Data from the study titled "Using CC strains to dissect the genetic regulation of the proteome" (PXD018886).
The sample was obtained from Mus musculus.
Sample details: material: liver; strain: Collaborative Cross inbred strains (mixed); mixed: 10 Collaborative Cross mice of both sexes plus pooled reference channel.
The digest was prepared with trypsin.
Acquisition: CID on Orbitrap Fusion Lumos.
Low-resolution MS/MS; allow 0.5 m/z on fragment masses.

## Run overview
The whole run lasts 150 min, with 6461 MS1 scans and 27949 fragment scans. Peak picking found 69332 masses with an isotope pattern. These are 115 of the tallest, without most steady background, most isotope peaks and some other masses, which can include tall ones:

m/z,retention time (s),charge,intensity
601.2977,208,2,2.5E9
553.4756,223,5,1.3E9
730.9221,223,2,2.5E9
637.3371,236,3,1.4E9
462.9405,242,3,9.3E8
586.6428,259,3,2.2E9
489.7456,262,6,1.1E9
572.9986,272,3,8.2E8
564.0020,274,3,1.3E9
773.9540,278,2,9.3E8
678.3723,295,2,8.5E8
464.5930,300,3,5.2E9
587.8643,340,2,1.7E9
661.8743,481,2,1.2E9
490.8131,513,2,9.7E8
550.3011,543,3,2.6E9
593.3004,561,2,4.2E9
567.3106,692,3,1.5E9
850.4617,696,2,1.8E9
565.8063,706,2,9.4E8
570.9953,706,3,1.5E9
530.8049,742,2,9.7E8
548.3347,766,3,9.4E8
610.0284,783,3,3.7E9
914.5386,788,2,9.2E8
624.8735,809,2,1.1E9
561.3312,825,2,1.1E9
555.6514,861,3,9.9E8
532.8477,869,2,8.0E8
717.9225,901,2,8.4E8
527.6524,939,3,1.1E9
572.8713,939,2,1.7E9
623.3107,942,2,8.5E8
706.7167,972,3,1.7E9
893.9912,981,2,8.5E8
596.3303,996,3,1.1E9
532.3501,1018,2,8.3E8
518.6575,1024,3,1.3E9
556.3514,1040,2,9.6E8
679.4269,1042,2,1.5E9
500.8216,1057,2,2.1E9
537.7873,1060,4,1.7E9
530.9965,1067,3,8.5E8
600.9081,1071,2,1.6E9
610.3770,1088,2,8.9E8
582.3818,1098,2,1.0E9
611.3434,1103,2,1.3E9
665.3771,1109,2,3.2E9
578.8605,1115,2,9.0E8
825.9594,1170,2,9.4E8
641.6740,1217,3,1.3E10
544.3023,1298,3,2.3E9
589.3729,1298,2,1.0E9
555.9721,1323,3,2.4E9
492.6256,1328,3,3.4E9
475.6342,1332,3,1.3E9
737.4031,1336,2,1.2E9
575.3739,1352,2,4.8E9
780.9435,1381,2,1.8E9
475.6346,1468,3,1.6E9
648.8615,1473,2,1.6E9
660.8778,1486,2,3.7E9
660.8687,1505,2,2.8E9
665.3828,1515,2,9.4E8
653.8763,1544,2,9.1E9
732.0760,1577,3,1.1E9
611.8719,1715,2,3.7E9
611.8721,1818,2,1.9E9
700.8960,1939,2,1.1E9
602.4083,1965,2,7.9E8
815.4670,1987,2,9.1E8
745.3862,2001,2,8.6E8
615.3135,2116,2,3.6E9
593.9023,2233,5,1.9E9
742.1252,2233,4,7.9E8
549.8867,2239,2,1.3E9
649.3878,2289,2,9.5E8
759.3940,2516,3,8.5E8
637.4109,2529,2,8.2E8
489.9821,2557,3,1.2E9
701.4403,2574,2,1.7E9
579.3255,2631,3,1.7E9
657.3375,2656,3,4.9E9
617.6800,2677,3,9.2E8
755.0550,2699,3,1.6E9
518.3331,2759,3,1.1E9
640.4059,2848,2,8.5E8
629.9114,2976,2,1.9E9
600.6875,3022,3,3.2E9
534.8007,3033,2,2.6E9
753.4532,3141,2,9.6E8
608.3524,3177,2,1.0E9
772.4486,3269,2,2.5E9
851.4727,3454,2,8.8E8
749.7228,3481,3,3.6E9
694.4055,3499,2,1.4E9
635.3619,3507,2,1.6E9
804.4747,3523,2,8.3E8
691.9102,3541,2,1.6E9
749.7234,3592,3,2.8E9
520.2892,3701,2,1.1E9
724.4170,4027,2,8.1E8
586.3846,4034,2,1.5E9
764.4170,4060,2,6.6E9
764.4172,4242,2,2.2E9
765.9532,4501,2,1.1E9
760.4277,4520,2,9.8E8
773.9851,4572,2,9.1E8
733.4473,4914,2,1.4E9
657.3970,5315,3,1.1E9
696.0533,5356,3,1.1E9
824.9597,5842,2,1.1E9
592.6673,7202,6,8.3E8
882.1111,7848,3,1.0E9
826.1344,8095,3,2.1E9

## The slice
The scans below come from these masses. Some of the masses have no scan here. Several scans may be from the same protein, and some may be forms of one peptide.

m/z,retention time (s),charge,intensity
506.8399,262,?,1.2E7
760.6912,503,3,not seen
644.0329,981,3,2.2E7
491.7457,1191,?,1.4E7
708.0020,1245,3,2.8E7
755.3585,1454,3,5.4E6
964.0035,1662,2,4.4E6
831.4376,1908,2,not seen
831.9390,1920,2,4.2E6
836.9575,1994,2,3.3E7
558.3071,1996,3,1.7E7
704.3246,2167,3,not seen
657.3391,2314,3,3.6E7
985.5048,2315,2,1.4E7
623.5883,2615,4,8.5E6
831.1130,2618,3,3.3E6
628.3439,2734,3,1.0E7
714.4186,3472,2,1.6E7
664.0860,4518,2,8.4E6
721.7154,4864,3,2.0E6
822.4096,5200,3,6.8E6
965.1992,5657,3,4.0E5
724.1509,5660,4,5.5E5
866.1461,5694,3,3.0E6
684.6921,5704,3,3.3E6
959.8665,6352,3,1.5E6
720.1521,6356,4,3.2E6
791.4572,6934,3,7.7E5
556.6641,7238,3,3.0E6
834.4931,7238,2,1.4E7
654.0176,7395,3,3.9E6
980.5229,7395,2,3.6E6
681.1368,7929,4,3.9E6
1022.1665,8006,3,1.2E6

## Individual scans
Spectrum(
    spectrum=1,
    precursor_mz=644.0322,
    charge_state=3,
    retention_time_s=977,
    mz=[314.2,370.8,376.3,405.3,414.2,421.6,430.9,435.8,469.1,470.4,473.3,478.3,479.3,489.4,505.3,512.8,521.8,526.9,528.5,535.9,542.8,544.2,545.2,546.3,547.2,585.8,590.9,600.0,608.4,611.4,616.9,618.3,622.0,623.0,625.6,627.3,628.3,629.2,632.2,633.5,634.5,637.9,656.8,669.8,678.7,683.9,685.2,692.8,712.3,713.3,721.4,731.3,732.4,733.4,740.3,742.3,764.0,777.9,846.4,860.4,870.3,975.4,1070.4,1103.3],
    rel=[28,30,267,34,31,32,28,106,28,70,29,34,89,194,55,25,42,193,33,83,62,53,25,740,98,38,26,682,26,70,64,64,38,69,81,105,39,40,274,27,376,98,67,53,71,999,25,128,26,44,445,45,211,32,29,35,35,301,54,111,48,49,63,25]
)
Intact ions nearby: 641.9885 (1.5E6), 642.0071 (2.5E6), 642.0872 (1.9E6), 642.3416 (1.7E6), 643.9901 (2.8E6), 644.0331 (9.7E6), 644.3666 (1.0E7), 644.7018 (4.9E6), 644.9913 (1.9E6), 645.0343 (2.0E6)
Rank 1: (tmt)-DHM(ox)IQSLQSVGLK(tmt)
Reliability: very strong
Protein: Kynurenine--oxoglutarate transaminase 1 (Kyat1, Q8BTY1)
Marked peaks: 683.9 [b10-H2O++]; 546.3 [y3]; 600.0 [b8++]; 721.4 [b11++]; 634.5 [b9-H2O++]; 777.9 [b12++]; 376.3 [y1]; 732.4 [y5]; 489.4 [y2]; 526.9 [b7-H2O++]; 692.8 [b10++]; 860.4 [y6]; 435.8 [b5++]; 627.3 [y4-H2O]; 637.9 [p-H2O+++]; 547.2 [y3 M+1]; 479.3 [b6++]; 535.9 [b7++]; 1070.4 [b7]; 870.3 [b5]; 629.2 [b3]; 628.3 [y4-H2O M+1]; 742.3 [b4]; 733.4 [y5 M+1]; 430.9 [y6++]

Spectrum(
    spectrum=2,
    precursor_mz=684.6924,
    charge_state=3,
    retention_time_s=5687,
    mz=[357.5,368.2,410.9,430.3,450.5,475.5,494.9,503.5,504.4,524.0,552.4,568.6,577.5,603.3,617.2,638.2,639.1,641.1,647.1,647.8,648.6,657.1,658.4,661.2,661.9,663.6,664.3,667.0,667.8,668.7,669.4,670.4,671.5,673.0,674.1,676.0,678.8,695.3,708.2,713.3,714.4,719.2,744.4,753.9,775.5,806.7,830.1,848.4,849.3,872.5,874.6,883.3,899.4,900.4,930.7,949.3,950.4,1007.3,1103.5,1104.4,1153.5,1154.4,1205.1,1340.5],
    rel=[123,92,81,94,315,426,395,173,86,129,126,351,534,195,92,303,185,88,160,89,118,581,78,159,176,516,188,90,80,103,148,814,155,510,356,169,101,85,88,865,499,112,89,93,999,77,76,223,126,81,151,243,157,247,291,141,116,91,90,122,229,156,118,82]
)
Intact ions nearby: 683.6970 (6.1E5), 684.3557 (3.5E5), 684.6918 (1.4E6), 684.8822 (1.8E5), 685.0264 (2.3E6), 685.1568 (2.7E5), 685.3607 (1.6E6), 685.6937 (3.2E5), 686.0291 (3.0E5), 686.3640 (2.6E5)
Rank 1: (tmt)-FTC(cam)PLTGM(ox)WPINTLR
Reliability: very strong
Protein: Beta-2-glycoprotein 1 (Apoh, Q01339)
Marked peaks: 775.5 [b11++]; 713.3 [y6]; 670.4 [b9++]; 577.5 [b8++]; 714.4 [y6 M+1]; 494.9 [b7-H2O++]; 450.5 [y7++]; 638.2 [b3]; 1153.5 [b8]; 848.4 [b5]; 661.2 [b9-H2O++]; 899.4 [y7]; 1154.4 [b8 M+1]; 949.3 [b6]; 524.0 [y8++]; 552.4 [y9++]; 849.3 [b5 M+1]; 719.2 [b10++]; 678.8 [p-H2O+++]; 1103.5 [y9]; 830.1 [y14-NH3++]

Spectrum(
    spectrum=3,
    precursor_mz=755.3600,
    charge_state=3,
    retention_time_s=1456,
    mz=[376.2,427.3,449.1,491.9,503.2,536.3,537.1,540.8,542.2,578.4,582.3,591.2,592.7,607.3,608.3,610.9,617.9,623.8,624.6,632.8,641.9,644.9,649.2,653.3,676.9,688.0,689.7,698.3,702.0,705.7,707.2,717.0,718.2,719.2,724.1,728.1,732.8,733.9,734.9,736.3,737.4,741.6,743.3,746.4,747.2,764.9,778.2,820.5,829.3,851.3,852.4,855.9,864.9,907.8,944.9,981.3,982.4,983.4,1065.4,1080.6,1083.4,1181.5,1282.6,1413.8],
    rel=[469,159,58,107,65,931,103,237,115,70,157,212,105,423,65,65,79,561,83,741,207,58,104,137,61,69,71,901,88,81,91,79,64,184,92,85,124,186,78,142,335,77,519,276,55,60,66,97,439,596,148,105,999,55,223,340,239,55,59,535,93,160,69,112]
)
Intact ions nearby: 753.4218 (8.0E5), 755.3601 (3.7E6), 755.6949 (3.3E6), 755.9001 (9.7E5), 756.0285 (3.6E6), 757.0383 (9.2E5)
Rank 1: (tmt)-AAMEGYEVTTMDEAC(cam)K(tmt)
Reliability: very strong
Protein: Adenosylhomocysteinase (Ahcy, P50247)
Marked peaks: 864.9 [b14++]; 536.3 [y2]; 632.8 [b10-H2O++]; 851.3 [y5]; 1080.6 [b8]; 376.2 [y1]; 829.3 [b13++]; 607.3 [y3]; 981.3 [b7]; 540.8 [b8++]; 944.9 [b15++]; 591.2 [b9++]; 641.9 [b10++]; 1181.5 [b9]; 582.3 [b9-H2O++]; 736.3 [y4]; 542.2 [y7++]; 1413.8 [b11]; 491.9 [y6++]; 855.9 [b14-H2O++]; 592.7 [y8++]; 537.1 [y2 M+1]; 820.5 [b13-H2O++]; 1083.4 [y7]; 707.2 [b11++ or y10++]; 1282.6 [b10]; 503.2 [b3]; 608.3 [y3 M+1]; 764.9 [b12++]; 1065.4 [y7-H2O]

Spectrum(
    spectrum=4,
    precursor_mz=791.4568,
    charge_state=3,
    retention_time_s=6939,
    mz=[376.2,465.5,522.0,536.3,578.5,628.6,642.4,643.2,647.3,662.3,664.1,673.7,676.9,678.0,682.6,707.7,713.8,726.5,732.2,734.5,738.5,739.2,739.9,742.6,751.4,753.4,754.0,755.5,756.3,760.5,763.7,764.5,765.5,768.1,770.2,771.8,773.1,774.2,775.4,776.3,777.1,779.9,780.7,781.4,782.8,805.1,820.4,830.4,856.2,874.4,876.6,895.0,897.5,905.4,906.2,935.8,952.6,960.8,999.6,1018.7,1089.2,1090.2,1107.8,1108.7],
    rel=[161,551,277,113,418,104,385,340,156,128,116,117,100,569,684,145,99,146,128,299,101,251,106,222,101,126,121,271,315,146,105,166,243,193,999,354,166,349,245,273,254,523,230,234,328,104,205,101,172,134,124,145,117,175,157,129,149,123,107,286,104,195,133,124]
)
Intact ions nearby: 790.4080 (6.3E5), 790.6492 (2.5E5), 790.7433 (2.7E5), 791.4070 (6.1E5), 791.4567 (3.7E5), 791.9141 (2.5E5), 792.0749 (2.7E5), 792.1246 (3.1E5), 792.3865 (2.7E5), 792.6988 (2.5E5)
Rank 1: (tmt)-K(tmt)LGGDLLQALNEITESGR
Reliability: strong
Protein: Integrin beta-2 (Itgb2, P11835)
Marked peaks: 682.6 [b2-H2O]; 678.0 [b9++]; 465.5 [b5++]; 779.9 [y14++]; 578.5 [b7++]; 642.4 [b8++]; 782.8 [b11-H2O++]; 734.5 [b10++]; 522.0 [b6++]; 905.4 [y8]; 856.2 [b12++]; 662.3 [y6]

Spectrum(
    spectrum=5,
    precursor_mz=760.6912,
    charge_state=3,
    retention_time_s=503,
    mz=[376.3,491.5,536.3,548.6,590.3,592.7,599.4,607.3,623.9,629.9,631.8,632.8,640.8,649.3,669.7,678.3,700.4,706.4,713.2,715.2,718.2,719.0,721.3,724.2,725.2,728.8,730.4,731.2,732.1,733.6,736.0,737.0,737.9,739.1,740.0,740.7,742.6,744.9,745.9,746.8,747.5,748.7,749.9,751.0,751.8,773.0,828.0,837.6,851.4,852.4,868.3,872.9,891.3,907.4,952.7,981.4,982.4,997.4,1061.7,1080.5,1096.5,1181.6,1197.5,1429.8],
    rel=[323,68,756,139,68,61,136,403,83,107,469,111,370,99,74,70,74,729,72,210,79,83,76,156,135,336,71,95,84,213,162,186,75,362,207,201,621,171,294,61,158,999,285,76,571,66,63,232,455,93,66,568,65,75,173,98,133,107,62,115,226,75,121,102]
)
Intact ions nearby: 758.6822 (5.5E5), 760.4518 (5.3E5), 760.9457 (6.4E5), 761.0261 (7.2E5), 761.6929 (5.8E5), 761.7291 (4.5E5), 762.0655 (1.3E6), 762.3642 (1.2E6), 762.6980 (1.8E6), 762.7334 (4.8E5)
Compared with scan 3, this peptide measures about 15.99 Da heavier. The peaks in common include scan 3's y1, y2, y3, y5 and y8++. Moved by the same mass, divided by the ion's charge: that scan's b7 to 997.4, b8 to 1096.5, b8++ to 548.6, b9 to 1197.5, b9++ to 599.4.
Rank 1: (tmt)-AAM(ox)EGYEVTTMDEAC(cam)K(tmt)
Reliability: very strong
Protein: Adenosylhomocysteinase (Ahcy, P50247)
Marked peaks: 536.3 [y2]; 706.4 [b11-H2O++]; 872.9 [b14++]; 851.4 [y5]; 607.3 [y3]; 640.8 [b10-H2O++]; 376.3 [y1]; 837.6 [b13++]; 1096.5 [b8]; 715.2 [b11++]; 952.7 [b15++]; 548.6 [b8++]; 599.4 [b9++]; 982.4 [y6]; 1197.5 [b9]; 997.4 [b7]; 981.4 [y15-H2O++]; 852.4 [y5 M+1]; 868.3 [b6]; 773.0 [b12++]; 592.7 [y8++]

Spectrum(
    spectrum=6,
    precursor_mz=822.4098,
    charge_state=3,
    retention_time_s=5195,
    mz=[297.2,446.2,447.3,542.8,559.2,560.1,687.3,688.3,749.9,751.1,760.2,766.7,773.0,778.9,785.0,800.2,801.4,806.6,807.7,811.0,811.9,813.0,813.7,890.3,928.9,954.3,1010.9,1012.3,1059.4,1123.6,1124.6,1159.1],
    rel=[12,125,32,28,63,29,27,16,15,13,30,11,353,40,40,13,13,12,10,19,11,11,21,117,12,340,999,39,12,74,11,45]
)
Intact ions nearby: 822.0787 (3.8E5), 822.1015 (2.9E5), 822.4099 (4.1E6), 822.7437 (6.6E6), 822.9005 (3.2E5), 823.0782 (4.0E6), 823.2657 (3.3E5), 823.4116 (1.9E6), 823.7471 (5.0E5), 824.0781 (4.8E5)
Rank 1: (tmt)-EQQHFGQPSSYFLQLPQAM
Reliability: strong
Protein: Kynurenine--oxoglutarate transaminase 1 (Kyat1, Q8BTY1)
Marked peaks: 1010.9 [b15++]; 954.3 [b14++]; 446.2 [y4]; 890.3 [b13++]; 559.2 [y5]; 447.3 [y4 M+1]; 760.2 [b11++]; 560.1 [y5 M+1]; 542.8 [b7++]; 687.3 [y6]; 688.3 [y6 M+1]

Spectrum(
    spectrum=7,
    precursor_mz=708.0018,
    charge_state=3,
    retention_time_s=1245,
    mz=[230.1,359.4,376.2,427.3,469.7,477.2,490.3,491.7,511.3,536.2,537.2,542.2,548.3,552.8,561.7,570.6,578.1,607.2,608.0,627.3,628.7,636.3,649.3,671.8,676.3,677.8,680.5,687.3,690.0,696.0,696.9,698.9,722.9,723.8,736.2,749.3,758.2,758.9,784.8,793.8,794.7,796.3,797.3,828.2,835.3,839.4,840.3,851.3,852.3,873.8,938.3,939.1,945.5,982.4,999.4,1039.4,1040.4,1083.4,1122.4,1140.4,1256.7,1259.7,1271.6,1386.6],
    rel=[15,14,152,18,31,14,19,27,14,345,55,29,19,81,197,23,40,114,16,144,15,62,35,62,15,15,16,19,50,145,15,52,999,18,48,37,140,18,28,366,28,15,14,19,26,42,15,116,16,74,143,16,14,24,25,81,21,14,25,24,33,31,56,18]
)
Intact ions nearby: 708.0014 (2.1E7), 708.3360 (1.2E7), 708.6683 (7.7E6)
Compared with scan 3, this peptide measures about 142.07 Da lighter. The peaks in common include scan 3's y1, y2, y3, y4, y5, y6++ and y7++. Moved by the same mass, divided by the ion's charge: scan 3's b7 to 839.4 (b5 here), b8 to 938.3 (b6 here), b9 to 1039.4 (b7 here), b10 to 1140.4 (b8 here), b10++ to 570.6 (b8++ here).
Rank 1: (tmt)-MEGYEVTTMDEAC(cam)K(tmt)
Reliability: very strong
Protein: Adenosylhomocysteinase (Ahcy, P50247)
Marked peaks: 793.8 [b12++]; 536.2 [y2]; 561.7 [b8-H2O++]; 376.2 [y1]; 627.3 [b9-H2O++]; 938.3 [b6]; 758.2 [b11++]; 851.3 [y5]; 607.2 [y3]; 1039.4 [b7]; 873.8 [b13++]; 636.3 [b9++]; 1271.6 [b9]; 537.2 [y2 M+1]; 736.2 [y4]; 839.4 [b5]; 749.3 [b11-H2O++]; 542.2 [y7++]; 784.8 [b12-H2O++]; 491.7 [y6++]; 1122.4 [b8-H2O]; 1140.4 [b8]; 982.4 [y6]; 570.6 [b8++]; 1040.4 [b7 M+1]; 608.0 [y3 M+1]; 852.3 [y5 M+1]; 840.3 [b5 M+1]

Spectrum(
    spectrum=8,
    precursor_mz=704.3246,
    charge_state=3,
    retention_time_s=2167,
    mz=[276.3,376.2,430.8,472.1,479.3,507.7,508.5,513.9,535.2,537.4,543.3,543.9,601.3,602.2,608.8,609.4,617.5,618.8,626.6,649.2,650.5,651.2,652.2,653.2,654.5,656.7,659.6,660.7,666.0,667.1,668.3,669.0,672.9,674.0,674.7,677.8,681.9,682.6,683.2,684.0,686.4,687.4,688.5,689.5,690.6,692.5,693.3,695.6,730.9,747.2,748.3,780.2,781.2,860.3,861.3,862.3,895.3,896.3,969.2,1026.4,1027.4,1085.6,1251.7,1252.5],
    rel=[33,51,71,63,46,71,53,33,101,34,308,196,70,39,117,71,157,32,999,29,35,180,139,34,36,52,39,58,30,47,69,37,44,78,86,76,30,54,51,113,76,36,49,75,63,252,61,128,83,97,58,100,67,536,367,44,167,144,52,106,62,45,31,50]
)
Rank 1: (tmt)-SSMPDLPGAMDEPYDTR
Reliability: very strong
Protein: Kynurenine--oxoglutarate transaminase 1 (Kyat1, Q8BTY1)
Marked peaks: 626.6 [y11++]; 860.3 [b6]; 861.3 [b6 M+1]; 543.3 [b9++]; 651.2 [y5]; 895.3 [y7]; 608.8 [b10++]; 1026.4 [y8]; 535.2 [b3]; 780.2 [y6]; 747.2 [b5]; 730.9 [b12++]; 507.7 [b8++]; 1027.4 [y8 M+1]; 748.3 [b5 M+1]; 376.2 [a2]; 1085.6 [b9]

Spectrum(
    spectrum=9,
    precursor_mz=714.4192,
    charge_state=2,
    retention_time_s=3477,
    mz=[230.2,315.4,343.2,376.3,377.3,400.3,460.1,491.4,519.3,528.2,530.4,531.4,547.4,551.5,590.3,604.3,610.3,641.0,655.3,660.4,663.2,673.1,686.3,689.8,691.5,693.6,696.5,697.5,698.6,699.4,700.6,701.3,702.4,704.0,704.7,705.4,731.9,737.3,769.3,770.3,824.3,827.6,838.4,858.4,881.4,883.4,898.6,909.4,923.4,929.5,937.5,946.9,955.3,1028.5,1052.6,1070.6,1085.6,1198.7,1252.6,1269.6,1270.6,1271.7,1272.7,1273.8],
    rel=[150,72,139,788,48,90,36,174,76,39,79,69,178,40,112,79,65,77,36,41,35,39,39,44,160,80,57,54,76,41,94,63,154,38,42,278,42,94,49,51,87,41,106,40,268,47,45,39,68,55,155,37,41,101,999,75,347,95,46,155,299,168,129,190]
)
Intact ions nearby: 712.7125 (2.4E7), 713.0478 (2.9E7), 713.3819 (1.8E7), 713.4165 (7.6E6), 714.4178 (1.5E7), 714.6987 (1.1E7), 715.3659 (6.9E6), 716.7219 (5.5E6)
Rank 1: (tmt)-IGFGSFVDK(tmt)
Reliability: strong
Next best: (tmt)-LGFGSFVDK(tmt) (very weak)
The sequence fits with Ile and with Leu.
Protein: Integrin beta-2 (Itgb2, P11835) (or a close relative)
Marked peaks (best match): 1052.6 [b8]; 376.3 [y1]; 1085.6 [y8]; 705.4 [p-H2O++]; 881.4 [y6]; 547.4 [b3]; 491.4 [y2]; 691.5 [b5]; 937.5 [b7]; 343.2 [b1]; 590.3 [y3]; 838.4 [b6]; 1028.5 [y7]; 737.3 [y4]; 400.3 [b2]; 604.3 [b4]; 519.3 [a3]; 315.4 [a1]; 377.3 [y1 M+1]

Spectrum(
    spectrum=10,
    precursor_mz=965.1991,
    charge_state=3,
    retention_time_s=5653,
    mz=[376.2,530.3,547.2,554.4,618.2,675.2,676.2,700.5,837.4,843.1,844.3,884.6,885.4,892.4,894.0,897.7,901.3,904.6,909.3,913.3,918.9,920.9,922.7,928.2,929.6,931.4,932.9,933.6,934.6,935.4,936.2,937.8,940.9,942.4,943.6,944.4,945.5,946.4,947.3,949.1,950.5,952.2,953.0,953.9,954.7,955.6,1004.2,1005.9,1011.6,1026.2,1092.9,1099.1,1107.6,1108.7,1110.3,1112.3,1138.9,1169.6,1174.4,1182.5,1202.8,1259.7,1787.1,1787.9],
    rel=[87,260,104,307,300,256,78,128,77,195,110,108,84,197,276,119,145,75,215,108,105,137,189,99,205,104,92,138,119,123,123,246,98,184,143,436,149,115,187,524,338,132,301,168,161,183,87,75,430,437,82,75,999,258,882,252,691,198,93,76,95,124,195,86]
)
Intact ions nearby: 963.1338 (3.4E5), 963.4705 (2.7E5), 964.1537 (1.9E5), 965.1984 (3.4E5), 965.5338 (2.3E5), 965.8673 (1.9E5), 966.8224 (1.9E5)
Rank 1: (ac)-ASAM(ox)AGAGPAPGLPVAGGPVVPGPGVGIPGK(tmt)
Reliability: strong
Protein: RNA-binding protein 42 (Rbm42, Q91V81)
Marked peaks: 1107.6 [y10]; 1110.3 [y23++]; 1138.9 [y24++]; 949.1 [y19++]; 1026.2 [y21++]; 554.4 [y10++]; 618.2 [b7]; 894.0 [b21++]; 530.3 [y3]; 1108.7 [y10 M+1]; 675.2 [b8]; 892.4 [y18++]; 843.1 [b10]; 942.4 [b22++]; 933.6 [b22-H2O++]; 700.5 [y5]; 1259.7 [b30++]; 935.4 [y8-H2O]; 844.3 [b10 M+1]; 547.2 [b6]; 1202.8 [y26++]; 1174.4 [y25++]; 376.2 [y1]; 676.2 [b8 M+1]; 1182.5 [b28++]

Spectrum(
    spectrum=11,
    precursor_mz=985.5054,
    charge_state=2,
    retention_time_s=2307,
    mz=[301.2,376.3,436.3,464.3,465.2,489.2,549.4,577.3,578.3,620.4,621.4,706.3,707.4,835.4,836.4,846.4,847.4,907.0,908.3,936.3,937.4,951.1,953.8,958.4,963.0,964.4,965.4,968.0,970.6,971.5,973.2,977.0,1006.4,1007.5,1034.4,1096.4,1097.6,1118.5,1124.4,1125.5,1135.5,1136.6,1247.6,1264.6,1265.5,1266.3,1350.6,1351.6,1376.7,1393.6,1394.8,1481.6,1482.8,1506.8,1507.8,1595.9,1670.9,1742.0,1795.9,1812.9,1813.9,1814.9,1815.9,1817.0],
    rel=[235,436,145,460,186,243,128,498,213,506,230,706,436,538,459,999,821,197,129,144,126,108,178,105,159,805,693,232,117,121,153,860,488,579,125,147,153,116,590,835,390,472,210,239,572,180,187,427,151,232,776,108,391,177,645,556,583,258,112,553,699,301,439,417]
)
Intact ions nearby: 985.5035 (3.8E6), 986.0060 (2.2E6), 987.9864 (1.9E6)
Rank 1: (tmt)-AYLEEEC(cam)PEMLK(tmt)
Reliability: very strong
Protein: Zinc-alpha-2-glycoprotein (Azgp1, Q64726)
Marked peaks: 846.4 [y5]; 964.4 [b6]; 706.3 [b4]; 1124.4 [b7]; 835.4 [b5]; 620.4 [y3]; 577.3 [b3]; 1006.4 [y6]; 464.3 [b2]; 376.3 [y1]; 1135.5 [y7]; 489.2 [y2]; 1264.6 [y8]; 301.2 [b1]; 1393.6 [y9]; 621.4 [y3 M+1]; 578.3 [b3 M+1]; 1350.6 [b9]; 465.2 [b2 M+1]; 1506.8 [y10]; 436.3 [a2]; 549.4 [a3]; 1118.5 [y7-NH3]; 1481.6 [b10]

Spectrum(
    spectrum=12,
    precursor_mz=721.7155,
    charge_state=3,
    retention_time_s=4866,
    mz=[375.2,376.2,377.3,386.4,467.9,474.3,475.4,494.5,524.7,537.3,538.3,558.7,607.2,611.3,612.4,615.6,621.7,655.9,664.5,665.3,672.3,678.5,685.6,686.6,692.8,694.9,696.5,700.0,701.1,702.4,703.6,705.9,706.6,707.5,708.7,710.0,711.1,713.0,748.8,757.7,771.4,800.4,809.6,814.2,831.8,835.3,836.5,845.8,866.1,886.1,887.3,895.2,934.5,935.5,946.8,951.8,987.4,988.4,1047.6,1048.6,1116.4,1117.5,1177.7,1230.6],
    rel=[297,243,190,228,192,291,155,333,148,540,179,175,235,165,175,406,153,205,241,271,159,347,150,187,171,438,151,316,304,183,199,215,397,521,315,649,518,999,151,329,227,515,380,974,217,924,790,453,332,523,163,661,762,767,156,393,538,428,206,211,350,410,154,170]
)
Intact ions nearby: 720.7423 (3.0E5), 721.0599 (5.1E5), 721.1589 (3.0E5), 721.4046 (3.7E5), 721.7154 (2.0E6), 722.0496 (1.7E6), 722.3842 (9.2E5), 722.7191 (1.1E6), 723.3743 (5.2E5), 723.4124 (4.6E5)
Rank 1: (tmt)-YLTLDVLETDC(cam)HVLSR
Reliability: very strong
Protein: Fetuin-B (Fetub, Q9QXC1)
Marked peaks: 835.3 [b5]; 934.5 [b6]; 895.2 [b13++]; 987.4 [y8]; 886.1 [y15++]; 845.8 [b12++]; 988.4 [y8 M+1]; 615.6 [y10++]; 951.8 [b14++]; 1116.4 [y9]; 494.5 [y8++]; 375.2 [y3]; 474.3 [y4]; 665.3 [y11++]; 607.2 [b3]; 771.4 [y6]; 1047.6 [b7]; 655.9 [y11-H2O++]; 702.4 [b4-H2O]; 558.7 [y9++]; 611.3 [y5]

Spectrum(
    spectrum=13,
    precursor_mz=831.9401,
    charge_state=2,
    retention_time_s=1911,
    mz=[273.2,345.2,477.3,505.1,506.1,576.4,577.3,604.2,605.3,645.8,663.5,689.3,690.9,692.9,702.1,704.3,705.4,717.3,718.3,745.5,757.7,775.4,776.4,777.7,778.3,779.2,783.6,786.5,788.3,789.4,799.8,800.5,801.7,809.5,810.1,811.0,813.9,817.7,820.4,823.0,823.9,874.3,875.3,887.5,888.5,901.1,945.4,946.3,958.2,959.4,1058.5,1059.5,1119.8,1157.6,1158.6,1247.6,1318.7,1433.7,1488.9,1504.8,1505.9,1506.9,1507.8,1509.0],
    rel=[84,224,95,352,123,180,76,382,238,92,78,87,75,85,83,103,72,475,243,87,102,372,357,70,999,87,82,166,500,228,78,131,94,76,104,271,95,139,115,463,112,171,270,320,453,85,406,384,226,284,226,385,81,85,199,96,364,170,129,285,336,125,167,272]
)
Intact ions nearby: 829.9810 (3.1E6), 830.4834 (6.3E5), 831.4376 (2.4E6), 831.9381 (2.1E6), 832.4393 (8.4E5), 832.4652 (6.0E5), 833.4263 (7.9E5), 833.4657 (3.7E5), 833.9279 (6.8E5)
Rank 1: (tmt)-DC(cam)VLAVAC(cam)QQLR with an M+1 precursor
Reliability: weak
Next best: (tmt)-DC(cam)VLAVAC(cam)Q(deam)QLR (very weak)
Deamidation and a 13C precursor both add about 1 Da.
Protein: Tubulin-specific chaperone C (Tbcc, Q8VCN9)
Marked peaks (best match): 788.3 [b5]; 717.3 [b4]; 945.4 [y8]; 604.2 [b3]; 775.4 [y6]; 505.1 [b2]; 887.5 [b6]; 718.3 [b4 M+1]; 789.4 [b5 M+1]; 1058.5 [y9]; 345.2 [b1]; 874.3 [y7]; 506.1 [b2 M+1]; 704.3 [y5]; 477.3 [a2]; 689.3 [a4]; 1157.6 [y10]

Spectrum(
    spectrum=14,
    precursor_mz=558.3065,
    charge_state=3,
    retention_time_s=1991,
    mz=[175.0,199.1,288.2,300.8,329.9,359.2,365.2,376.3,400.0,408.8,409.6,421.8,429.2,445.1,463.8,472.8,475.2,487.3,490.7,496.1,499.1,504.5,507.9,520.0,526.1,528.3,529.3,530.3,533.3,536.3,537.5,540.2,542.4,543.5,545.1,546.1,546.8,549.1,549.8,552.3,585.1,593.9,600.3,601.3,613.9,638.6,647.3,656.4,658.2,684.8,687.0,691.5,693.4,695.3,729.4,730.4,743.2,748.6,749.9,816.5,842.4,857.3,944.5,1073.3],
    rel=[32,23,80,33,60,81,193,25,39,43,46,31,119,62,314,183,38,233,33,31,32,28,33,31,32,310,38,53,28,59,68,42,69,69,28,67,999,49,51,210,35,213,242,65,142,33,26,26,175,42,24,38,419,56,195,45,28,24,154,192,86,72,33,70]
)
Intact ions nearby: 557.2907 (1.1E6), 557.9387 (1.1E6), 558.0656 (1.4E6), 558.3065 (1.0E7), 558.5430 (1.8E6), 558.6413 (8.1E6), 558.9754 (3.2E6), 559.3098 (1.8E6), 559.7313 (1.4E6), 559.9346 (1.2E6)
Rank 1: (tmt)-GLEEAQSEIQALR
Reliability: very strong
Protein: C-type lectin domain family 4 member F (Clec4f, P70194)
Marked peaks: 693.4 [b11++]; 463.8 [b7-H2O++ or y8-H2O++]; 528.3 [b8-H2O++]; 600.3 [y5]; 487.3 [y4]; 593.9 [b9++]; 552.3 [p-H2O+++]; 729.4 [y6 or b5]; 365.2 [y6++]; 816.5 [y7]; 472.8 [y8++ or b7++]; 658.2 [b4]; 749.9 [b12++]; 429.2 [b6++]; 359.2 [y3]; 288.2 [y2]; 601.3 [y5 M+1]; 408.8 [y7++]; 175.0 [y1]

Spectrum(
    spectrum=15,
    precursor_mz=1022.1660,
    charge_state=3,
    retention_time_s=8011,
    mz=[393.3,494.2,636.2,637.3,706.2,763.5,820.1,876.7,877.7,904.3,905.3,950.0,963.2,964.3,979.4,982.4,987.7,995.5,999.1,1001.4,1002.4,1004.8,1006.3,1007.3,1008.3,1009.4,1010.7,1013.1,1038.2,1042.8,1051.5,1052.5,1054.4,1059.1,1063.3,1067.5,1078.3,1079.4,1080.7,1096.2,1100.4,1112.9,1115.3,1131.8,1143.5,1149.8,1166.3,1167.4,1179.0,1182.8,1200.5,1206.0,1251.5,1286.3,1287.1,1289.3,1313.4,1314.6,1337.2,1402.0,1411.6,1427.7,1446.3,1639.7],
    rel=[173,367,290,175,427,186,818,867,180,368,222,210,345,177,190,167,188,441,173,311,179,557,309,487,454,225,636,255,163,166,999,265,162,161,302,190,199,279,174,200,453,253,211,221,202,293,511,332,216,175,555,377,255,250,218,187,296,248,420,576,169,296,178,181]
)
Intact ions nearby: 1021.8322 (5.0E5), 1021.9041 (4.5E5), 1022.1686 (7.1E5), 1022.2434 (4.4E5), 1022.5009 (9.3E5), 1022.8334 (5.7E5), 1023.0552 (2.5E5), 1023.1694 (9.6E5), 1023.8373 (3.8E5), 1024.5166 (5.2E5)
Rank 1: (tmt)-EALM(ox)DVM(ox)PYVDILFGNETEAATFAR
Reliability: strong
Protein: Adenosine kinase (Adk, P55264)
Marked peaks: 1051.5 [b7]; 876.7 [b13++]; 820.1 [b12++]; 1166.3 [y11]; 1007.3 [y18++]; 1100.4 [b17++]; 995.5 [y9]; 1206.0 [b19-H2O++]; 904.3 [b6]; 494.2 [y4]; 1167.4 [y11 M+1]; 1313.4 [y12]; 636.2 [y6]; 1052.5 [b7 M+1]; 1286.3 [b21++]; 1314.6 [y12 M+1]; 905.3 [b6 M+1]; 1179.0 [y21-H2O++]; 950.0 [b14++ or y17-H2O++]; 763.5 [b11++]; 1080.7 [y19++]; 393.3 [y3]

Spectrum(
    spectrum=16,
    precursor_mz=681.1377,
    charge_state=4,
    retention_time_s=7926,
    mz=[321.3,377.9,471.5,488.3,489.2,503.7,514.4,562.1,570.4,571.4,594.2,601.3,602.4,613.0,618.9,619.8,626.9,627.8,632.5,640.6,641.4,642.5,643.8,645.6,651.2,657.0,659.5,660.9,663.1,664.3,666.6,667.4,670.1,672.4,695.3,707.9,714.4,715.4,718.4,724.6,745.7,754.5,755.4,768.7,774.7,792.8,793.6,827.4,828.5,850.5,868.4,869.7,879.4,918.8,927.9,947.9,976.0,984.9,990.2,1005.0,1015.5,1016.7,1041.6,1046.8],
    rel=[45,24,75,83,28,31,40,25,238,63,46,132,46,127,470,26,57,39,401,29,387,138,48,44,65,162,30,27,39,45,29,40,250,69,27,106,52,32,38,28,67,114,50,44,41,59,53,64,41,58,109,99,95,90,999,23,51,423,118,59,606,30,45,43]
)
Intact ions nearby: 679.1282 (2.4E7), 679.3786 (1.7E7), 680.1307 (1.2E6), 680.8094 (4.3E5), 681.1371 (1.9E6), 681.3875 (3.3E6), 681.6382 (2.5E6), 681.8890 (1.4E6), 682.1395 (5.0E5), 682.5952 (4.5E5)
Rank 1: (tmt)-GALVAINPGDHDRYADIILSLLR
Reliability: very strong
Protein: Thiopurine S-methyltransferase (Tpmt, O55060)
Marked peaks: 927.9 [y16++]; 618.9 [y16+++]; 984.9 [y17++]; 632.5 [b16+++]; 641.4 [b5]; 670.1 [b17+++]; 570.4 [b4]; 657.0 [y17+++]; 642.5 [b5 M+1]; 601.3 [y5]; 613.0 [y16-H2O+++ or y16-NH3+++]; 754.5 [b6]; 868.4 [b7]; 707.9 [b18+++]; 879.4 [y15++]; 488.3 [y4]; 827.4 [y7]; 571.4 [b4 M+1]; 714.4 [y6]; 755.4 [b6 M+1]; 602.4 [y5 M+1]; 828.5 [y7 M+1]; 724.6 [y12++]; 489.2 [y4 M+1]; 695.3 [b12++]; 947.9 [b16++]

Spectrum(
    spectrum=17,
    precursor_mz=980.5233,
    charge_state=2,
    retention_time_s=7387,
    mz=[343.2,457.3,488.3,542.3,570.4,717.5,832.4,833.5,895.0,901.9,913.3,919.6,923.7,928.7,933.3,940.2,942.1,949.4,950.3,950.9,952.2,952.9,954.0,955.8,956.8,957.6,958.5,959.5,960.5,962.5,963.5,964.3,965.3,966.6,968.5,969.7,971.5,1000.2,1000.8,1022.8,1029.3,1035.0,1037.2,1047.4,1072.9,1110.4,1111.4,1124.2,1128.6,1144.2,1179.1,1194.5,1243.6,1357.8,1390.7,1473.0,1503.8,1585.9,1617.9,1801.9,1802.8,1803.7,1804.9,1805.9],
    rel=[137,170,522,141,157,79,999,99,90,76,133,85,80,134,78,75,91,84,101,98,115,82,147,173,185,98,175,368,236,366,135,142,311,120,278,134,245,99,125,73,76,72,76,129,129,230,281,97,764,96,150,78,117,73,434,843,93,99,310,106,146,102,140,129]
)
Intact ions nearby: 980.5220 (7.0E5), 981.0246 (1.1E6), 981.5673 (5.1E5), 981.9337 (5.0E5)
Rank 1: (tmt)-LNIFDQSFYDLSLR
Reliability: very strong
Protein: Angiopoietin-related protein 3 (Angptl3, Q9R182)
Marked peaks: 832.4 [b5]; 1128.6 [y9]; 488.3 [y4]; 1390.7 [y11]; 1617.9 [y13]; 971.5 [p-H2O++]; 457.3 [b2]; 570.4 [b3]; 542.3 [a3]; 343.2 [b1]; 1243.6 [y10]; 833.5 [b5 M+1]; 1585.9 [b11]; 1503.8 [y12]; 717.5 [b4]; 1194.5 [b8]; 1357.8 [b9]

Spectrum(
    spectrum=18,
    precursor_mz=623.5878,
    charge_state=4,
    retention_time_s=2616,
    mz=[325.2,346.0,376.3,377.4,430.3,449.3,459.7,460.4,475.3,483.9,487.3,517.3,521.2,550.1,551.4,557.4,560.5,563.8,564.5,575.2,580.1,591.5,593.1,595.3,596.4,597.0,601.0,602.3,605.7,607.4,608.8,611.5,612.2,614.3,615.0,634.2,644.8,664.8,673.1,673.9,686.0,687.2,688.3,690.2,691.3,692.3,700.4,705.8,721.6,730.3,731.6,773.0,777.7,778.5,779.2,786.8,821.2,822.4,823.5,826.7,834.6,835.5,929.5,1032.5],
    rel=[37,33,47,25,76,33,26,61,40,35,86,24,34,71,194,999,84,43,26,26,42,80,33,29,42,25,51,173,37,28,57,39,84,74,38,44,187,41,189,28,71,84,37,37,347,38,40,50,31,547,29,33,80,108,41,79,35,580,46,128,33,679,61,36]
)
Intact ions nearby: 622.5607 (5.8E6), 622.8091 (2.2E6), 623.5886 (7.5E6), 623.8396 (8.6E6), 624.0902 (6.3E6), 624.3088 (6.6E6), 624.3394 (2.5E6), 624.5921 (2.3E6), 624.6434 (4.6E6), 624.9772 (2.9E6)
Rank 1: (tmt)-QYLGMPINGPFK(tmt)PDHYR
Reliability: very strong
Protein: Adenosylhomocysteinase (Ahcy, P50247)
Marked peaks: 557.4 [y12+++]; 835.5 [y12++]; 822.4 [b5]; 730.3 [y10++]; 691.3 [b4]; 551.4 [y12-H2O+++]; 673.1 [y9++ or b4-H2O]; 644.8 [y8++]; 602.3 [b9++]; 826.7 [y12-H2O++ or y12-NH3++]; 487.3 [y10+++]; 687.2 [y5]; 929.5 [y14++]; 823.5 [b5 M+1]; 634.2 [b3]; 475.3 [y3]; 692.3 [b4 M+1]; 688.3 [y5 M+1]; 1032.5 [b7]; 521.2 [b2]

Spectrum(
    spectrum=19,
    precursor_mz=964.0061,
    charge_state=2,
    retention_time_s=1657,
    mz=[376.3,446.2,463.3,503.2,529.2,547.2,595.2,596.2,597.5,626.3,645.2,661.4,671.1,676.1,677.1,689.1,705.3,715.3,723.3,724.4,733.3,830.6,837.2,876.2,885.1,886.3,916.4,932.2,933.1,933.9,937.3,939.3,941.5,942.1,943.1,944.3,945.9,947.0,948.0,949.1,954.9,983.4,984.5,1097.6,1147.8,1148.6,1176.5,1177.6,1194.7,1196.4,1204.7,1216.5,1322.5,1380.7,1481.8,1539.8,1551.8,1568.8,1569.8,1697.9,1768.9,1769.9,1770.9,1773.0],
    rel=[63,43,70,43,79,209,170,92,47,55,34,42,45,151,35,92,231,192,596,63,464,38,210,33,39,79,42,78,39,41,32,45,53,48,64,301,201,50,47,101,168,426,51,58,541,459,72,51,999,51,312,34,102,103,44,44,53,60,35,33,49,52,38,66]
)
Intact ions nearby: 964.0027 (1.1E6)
Rank 1: (tmt)-ESTWPNPYPYSK(tmt)
Reliability: very strong
Protein: NADPH-dependent 3-keto-steroid reductase Hsd3b5 (Hsd3b5, Q61694)
Marked peaks: 1194.7 [y8]; 723.3 [y4]; 733.3 [b4]; 983.4 [y6]; 1204.7 [b8]; 944.3 [b6]; 705.3 [a4 or y4-H2O]; 547.2 [b3]; 715.3 [b4-H2O]; 954.9 [p-H2O++]; 1380.7 [y9]; 529.2 [b3-H2O]; 886.3 [y5]; 463.3 [y2]; 724.4 [y4 M+1]; 376.3 [y1]; 1568.8 [y11]; 1097.6 [y7]; 626.3 [y3]; 984.5 [y6 M+1]; 1481.8 [y10]; 916.4 [a6]; 1569.8 [y11 M+1]

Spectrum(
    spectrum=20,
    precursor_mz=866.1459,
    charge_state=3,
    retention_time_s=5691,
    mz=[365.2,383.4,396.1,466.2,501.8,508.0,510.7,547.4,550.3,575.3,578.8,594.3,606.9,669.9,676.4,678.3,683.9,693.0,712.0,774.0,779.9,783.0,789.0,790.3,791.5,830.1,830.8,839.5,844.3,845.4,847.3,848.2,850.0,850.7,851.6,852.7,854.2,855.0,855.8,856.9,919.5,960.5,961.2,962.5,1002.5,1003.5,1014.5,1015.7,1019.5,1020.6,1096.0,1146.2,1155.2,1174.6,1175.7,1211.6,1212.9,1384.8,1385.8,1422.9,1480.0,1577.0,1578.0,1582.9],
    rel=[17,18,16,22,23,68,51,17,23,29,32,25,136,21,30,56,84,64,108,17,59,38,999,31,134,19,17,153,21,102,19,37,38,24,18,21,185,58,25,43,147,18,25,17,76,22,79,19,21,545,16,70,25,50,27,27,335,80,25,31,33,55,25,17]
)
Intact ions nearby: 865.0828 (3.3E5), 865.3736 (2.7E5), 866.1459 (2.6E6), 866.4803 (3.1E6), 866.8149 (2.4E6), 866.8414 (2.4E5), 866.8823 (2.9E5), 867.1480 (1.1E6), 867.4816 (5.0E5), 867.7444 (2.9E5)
Rank 1: (tmt)-TDTMIQTPGPLPTPQLTSTVLR
Reliability: very strong
Protein: Cohesin subunit SA-1 (Stag1, Q9D3E6)
Marked peaks: 789.0 [y15++]; 1020.6 [b7]; 1212.9 [y11]; 839.5 [y16++]; 919.5 [b6]; 606.9 [y11++]; 791.5 [b5]; 712.0 [y13++]; 683.9 [b11-H2O++]; 1384.8 [b11]; 1014.5 [y9]; 1146.2 [b20-H2O++]; 508.0 [y9++]; 693.0 [b11++]; 678.3 [b4]; 1577.0 [y15]; 1174.6 [b9]; 783.0 [b13-H2O++]; 1480.0 [y14]; 1422.9 [y13]; 676.4 [y6]; 575.3 [y5]; 1211.6 [b21++]; 1175.7 [b9 M+1]; 1578.0 [y15 M+1]; 961.2 [b16++]; 1385.8 [b11 M+1]; 1155.2 [b20++]; 1015.7 [y9 M+1]; 1582.9 [b13]; 547.4 [b3]

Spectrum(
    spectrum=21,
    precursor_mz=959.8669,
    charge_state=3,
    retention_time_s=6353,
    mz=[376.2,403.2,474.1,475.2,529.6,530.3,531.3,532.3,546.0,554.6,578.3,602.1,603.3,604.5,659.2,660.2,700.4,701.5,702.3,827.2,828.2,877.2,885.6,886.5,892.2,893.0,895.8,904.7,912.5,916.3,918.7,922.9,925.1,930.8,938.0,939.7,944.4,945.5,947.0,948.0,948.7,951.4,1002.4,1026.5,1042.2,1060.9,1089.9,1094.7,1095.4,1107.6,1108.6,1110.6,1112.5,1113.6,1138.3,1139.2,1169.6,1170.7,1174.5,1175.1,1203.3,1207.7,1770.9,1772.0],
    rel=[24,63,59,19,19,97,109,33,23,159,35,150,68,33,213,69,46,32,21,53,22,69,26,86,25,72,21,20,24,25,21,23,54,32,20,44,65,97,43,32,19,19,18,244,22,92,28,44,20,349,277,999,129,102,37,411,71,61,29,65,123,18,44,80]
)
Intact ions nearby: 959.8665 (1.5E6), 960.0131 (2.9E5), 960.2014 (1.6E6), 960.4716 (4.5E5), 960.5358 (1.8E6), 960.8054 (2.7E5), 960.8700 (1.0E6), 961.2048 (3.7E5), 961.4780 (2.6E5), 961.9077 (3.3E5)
Compared with scan 10, the neutral mass is about 16.00 Da lighter. The peaks in common include that scan's y1, y3, y5, y10, y10++, y21++ and y23++. Shifted by that mass: that scan's b6 to 531.3, b7 to 602.1, b8 to 659.2, b10 to 827.2.
Rank 1: (ac)-ASAMAGAGPAPGLPVAGGPVVPGPGVGIPGK(tmt)
Reliability: strong
Protein: RNA-binding protein 42 (Rbm42, Q91V81)
Marked peaks: 1110.6 [y23++]; 1107.6 [y10]; 1108.6 [y10 M+1]; 1026.5 [y21++]; 659.2 [b8]; 554.6 [y10++]; 602.1 [b7]; 531.3 [b6]; 530.3 [y3]; 877.2 [b21-H2O++]; 660.2 [b8 M+1]; 403.2 [b4]; 474.1 [b5]; 827.2 [b10]; 700.4 [y5]; 1094.7 [b13]; 1770.9 [b21]; 532.3 [b6 M+1]; 376.2 [y1]; 828.2 [b10 M+1]; 475.2 [b5 M+1]

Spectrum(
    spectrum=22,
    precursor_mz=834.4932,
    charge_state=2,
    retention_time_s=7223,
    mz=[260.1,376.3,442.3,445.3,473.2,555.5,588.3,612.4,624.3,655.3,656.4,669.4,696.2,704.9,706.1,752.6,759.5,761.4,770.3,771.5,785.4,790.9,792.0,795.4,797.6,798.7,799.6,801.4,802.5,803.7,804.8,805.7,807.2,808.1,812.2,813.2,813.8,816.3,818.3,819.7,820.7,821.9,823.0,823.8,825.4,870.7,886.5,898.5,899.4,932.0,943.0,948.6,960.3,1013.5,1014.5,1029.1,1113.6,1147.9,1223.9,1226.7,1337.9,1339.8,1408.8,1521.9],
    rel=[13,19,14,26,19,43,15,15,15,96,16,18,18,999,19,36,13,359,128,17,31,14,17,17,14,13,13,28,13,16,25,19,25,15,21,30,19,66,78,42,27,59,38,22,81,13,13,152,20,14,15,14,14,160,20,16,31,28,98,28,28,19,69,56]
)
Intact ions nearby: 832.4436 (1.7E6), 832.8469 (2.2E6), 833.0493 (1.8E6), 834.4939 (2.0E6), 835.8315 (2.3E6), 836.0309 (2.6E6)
Rank 1: (tmt)-VIITEIDPINALQ
Reliability: very strong
Protein: Adenosylhomocysteinase (Ahcy, P50247)
Marked peaks: 1013.5 [b7]; 898.5 [b6]; 770.3 [y7]; 1223.9 [b9]; 655.3 [y6]; 825.4 [p-H2O++]; 1408.8 [b11]; 1521.9 [b12]; 555.5 [b3]; 1113.6 [y10]; 785.4 [b5]; 1226.7 [y11]; 1337.9 [b10]; 445.3 [y4]; 899.4 [b6 M+1]; 1014.5 [b7 M+1]; 771.5 [y7 M+1]

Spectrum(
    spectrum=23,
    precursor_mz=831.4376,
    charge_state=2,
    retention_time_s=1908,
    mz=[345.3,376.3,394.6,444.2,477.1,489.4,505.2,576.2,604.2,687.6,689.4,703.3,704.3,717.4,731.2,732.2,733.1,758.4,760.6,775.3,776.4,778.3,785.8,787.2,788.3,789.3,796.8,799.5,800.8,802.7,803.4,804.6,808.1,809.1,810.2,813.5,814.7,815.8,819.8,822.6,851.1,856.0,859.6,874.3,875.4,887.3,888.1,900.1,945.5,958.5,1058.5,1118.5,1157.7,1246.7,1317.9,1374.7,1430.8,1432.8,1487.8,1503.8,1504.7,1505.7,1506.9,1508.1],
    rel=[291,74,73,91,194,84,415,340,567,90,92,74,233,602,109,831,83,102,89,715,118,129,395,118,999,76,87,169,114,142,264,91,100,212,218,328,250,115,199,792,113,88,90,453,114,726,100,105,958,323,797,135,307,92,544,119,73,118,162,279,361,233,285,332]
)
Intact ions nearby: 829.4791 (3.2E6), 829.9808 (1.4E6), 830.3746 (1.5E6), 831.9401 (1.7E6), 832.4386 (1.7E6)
Rank 1: (tmt)-DC(cam)VLAVAC(cam)QQLR
Reliability: very strong
Protein: Tubulin-specific chaperone C (Tbcc, Q8VCN9)
Marked peaks: 788.3 [b5]; 945.5 [y8]; 1058.5 [y9]; 822.6 [p-H2O++]; 887.3 [b6]; 775.3 [y6]; 717.4 [b4]; 604.2 [b3]; 1317.9 [y11]; 874.3 [y7]; 505.2 [b2]; 576.2 [a3]; 958.5 [b7]; 1157.7 [y10]; 345.3 [b1]; 704.3 [y5]; 477.1 [a2]; 1487.8 [b11]; 1118.5 [b8]; 1374.7 [b10]; 776.4 [y6 M+1]; 875.4 [y7 M+1]; 758.4 [y6-NH3]; 689.4 [a4]; 1246.7 [b9]; 789.3 [b5 M+1]

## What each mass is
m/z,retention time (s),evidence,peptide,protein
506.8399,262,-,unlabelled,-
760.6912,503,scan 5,(tmt)-AAM(ox)EGYEVTTMDEAC(cam)K(tmt),Ahcy
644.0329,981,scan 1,(tmt)-DHM(ox)IQSLQSVGLK(tmt),Kyat1
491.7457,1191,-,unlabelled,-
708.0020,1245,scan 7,(tmt)-MEGYEVTTMDEAC(cam)K(tmt),Ahcy
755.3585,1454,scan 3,(tmt)-AAMEGYEVTTMDEAC(cam)K(tmt),Ahcy
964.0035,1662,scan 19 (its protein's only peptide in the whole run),(tmt)-ESTWPNPYPYSK(tmt),Hsd3b5 (rests on one peptide)
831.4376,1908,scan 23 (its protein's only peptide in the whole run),(tmt)-DC(cam)VLAVAC(cam)QQLR,Tbcc (rests on one peptide)
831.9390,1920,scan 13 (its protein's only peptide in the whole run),(tmt)-DC(cam)VLAVAC(cam)QQLR with an M+1 precursor (uncertain),Tbcc (rests on one peptide)
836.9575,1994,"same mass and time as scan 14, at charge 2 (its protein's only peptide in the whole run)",(tmt)-GLEEAQSEIQALR,Clec4f (rests on one peptide)
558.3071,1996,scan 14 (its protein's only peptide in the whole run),(tmt)-GLEEAQSEIQALR,Clec4f (rests on one peptide)
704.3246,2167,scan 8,(tmt)-SSMPDLPGAMDEPYDTR,Kyat1
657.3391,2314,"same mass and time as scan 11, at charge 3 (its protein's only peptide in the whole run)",(tmt)-AYLEEEC(cam)PEMLK(tmt),Azgp1 (rests on one peptide)
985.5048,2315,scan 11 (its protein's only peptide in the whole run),(tmt)-AYLEEEC(cam)PEMLK(tmt),Azgp1 (rests on one peptide)
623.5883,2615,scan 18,(tmt)-QYLGMPINGPFK(tmt)PDHYR,Ahcy
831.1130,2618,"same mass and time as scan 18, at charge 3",(tmt)-QYLGMPINGPFK(tmt)PDHYR,Ahcy
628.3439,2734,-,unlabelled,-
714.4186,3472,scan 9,(tmt)-IGFGSFVDK(tmt),Itgb2 (or a close relative)
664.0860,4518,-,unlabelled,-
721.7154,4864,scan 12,(tmt)-YLTLDVLETDC(cam)HVLSR,Fetub
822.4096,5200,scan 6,(tmt)-EQQHFGQPSSYFLQLPQAM,Kyat1
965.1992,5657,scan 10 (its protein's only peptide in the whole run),(ac)-ASAM(ox)AGAGPAPGLPVAGGPVVPGPGVGIPGK(tmt),Rbm42 (rests on one peptide)
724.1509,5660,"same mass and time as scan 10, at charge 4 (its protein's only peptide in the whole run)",(ac)-ASAM(ox)AGAGPAPGLPVAGGPVVPGPGVGIPGK(tmt),Rbm42 (rests on one peptide)
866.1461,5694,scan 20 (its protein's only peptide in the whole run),(tmt)-TDTMIQTPGPLPTPQLTSTVLR,Stag1 (rests on one peptide)
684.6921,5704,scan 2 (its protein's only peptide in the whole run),(tmt)-FTC(cam)PLTGM(ox)WPINTLR,Apoh (rests on one peptide)
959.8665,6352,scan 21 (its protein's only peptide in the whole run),(ac)-ASAMAGAGPAPGLPVAGGPVVPGPGVGIPGK(tmt),Rbm42 (rests on one peptide)
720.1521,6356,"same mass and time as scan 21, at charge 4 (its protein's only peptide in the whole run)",(ac)-ASAMAGAGPAPGLPVAGGPVVPGPGVGIPGK(tmt),Rbm42 (rests on one peptide)
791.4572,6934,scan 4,(tmt)-K(tmt)LGGDLLQALNEITESGR,Itgb2
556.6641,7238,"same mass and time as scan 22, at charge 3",(tmt)-VIITEIDPINALQ,Ahcy
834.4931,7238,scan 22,(tmt)-VIITEIDPINALQ,Ahcy
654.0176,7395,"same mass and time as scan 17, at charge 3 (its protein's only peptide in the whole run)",(tmt)-LNIFDQSFYDLSLR,Angptl3 (rests on one peptide)
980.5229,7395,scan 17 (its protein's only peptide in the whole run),(tmt)-LNIFDQSFYDLSLR,Angptl3 (rests on one peptide)
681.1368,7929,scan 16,(tmt)-GALVAINPGDHDRYADIILSLLR,Tpmt
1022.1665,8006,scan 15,(tmt)-EALM(ox)DVM(ox)PYVDILFGNETEAATFAR,Adk

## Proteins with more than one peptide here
- Scans 1, 6 and 8: 3 peptides of Kynurenine--oxoglutarate transaminase 1 (Kyat1, Q8BTY1). These scans cover residues 295-313, 318-330 and 349-365 of its 424 residues.
- Scans 3, 5, 7, 18 and 22: 4 peptides of Adenosylhomocysteinase (Ahcy, P50247). These scans cover residues 239-267 and 415-431 of its 432 residues.
- Scans 4 and 9: 2 peptides of Integrin beta-2 (Itgb2, P11835). These scans cover residues 149-175 of its 771 residues. 1 of the peptides could also come from a close relative.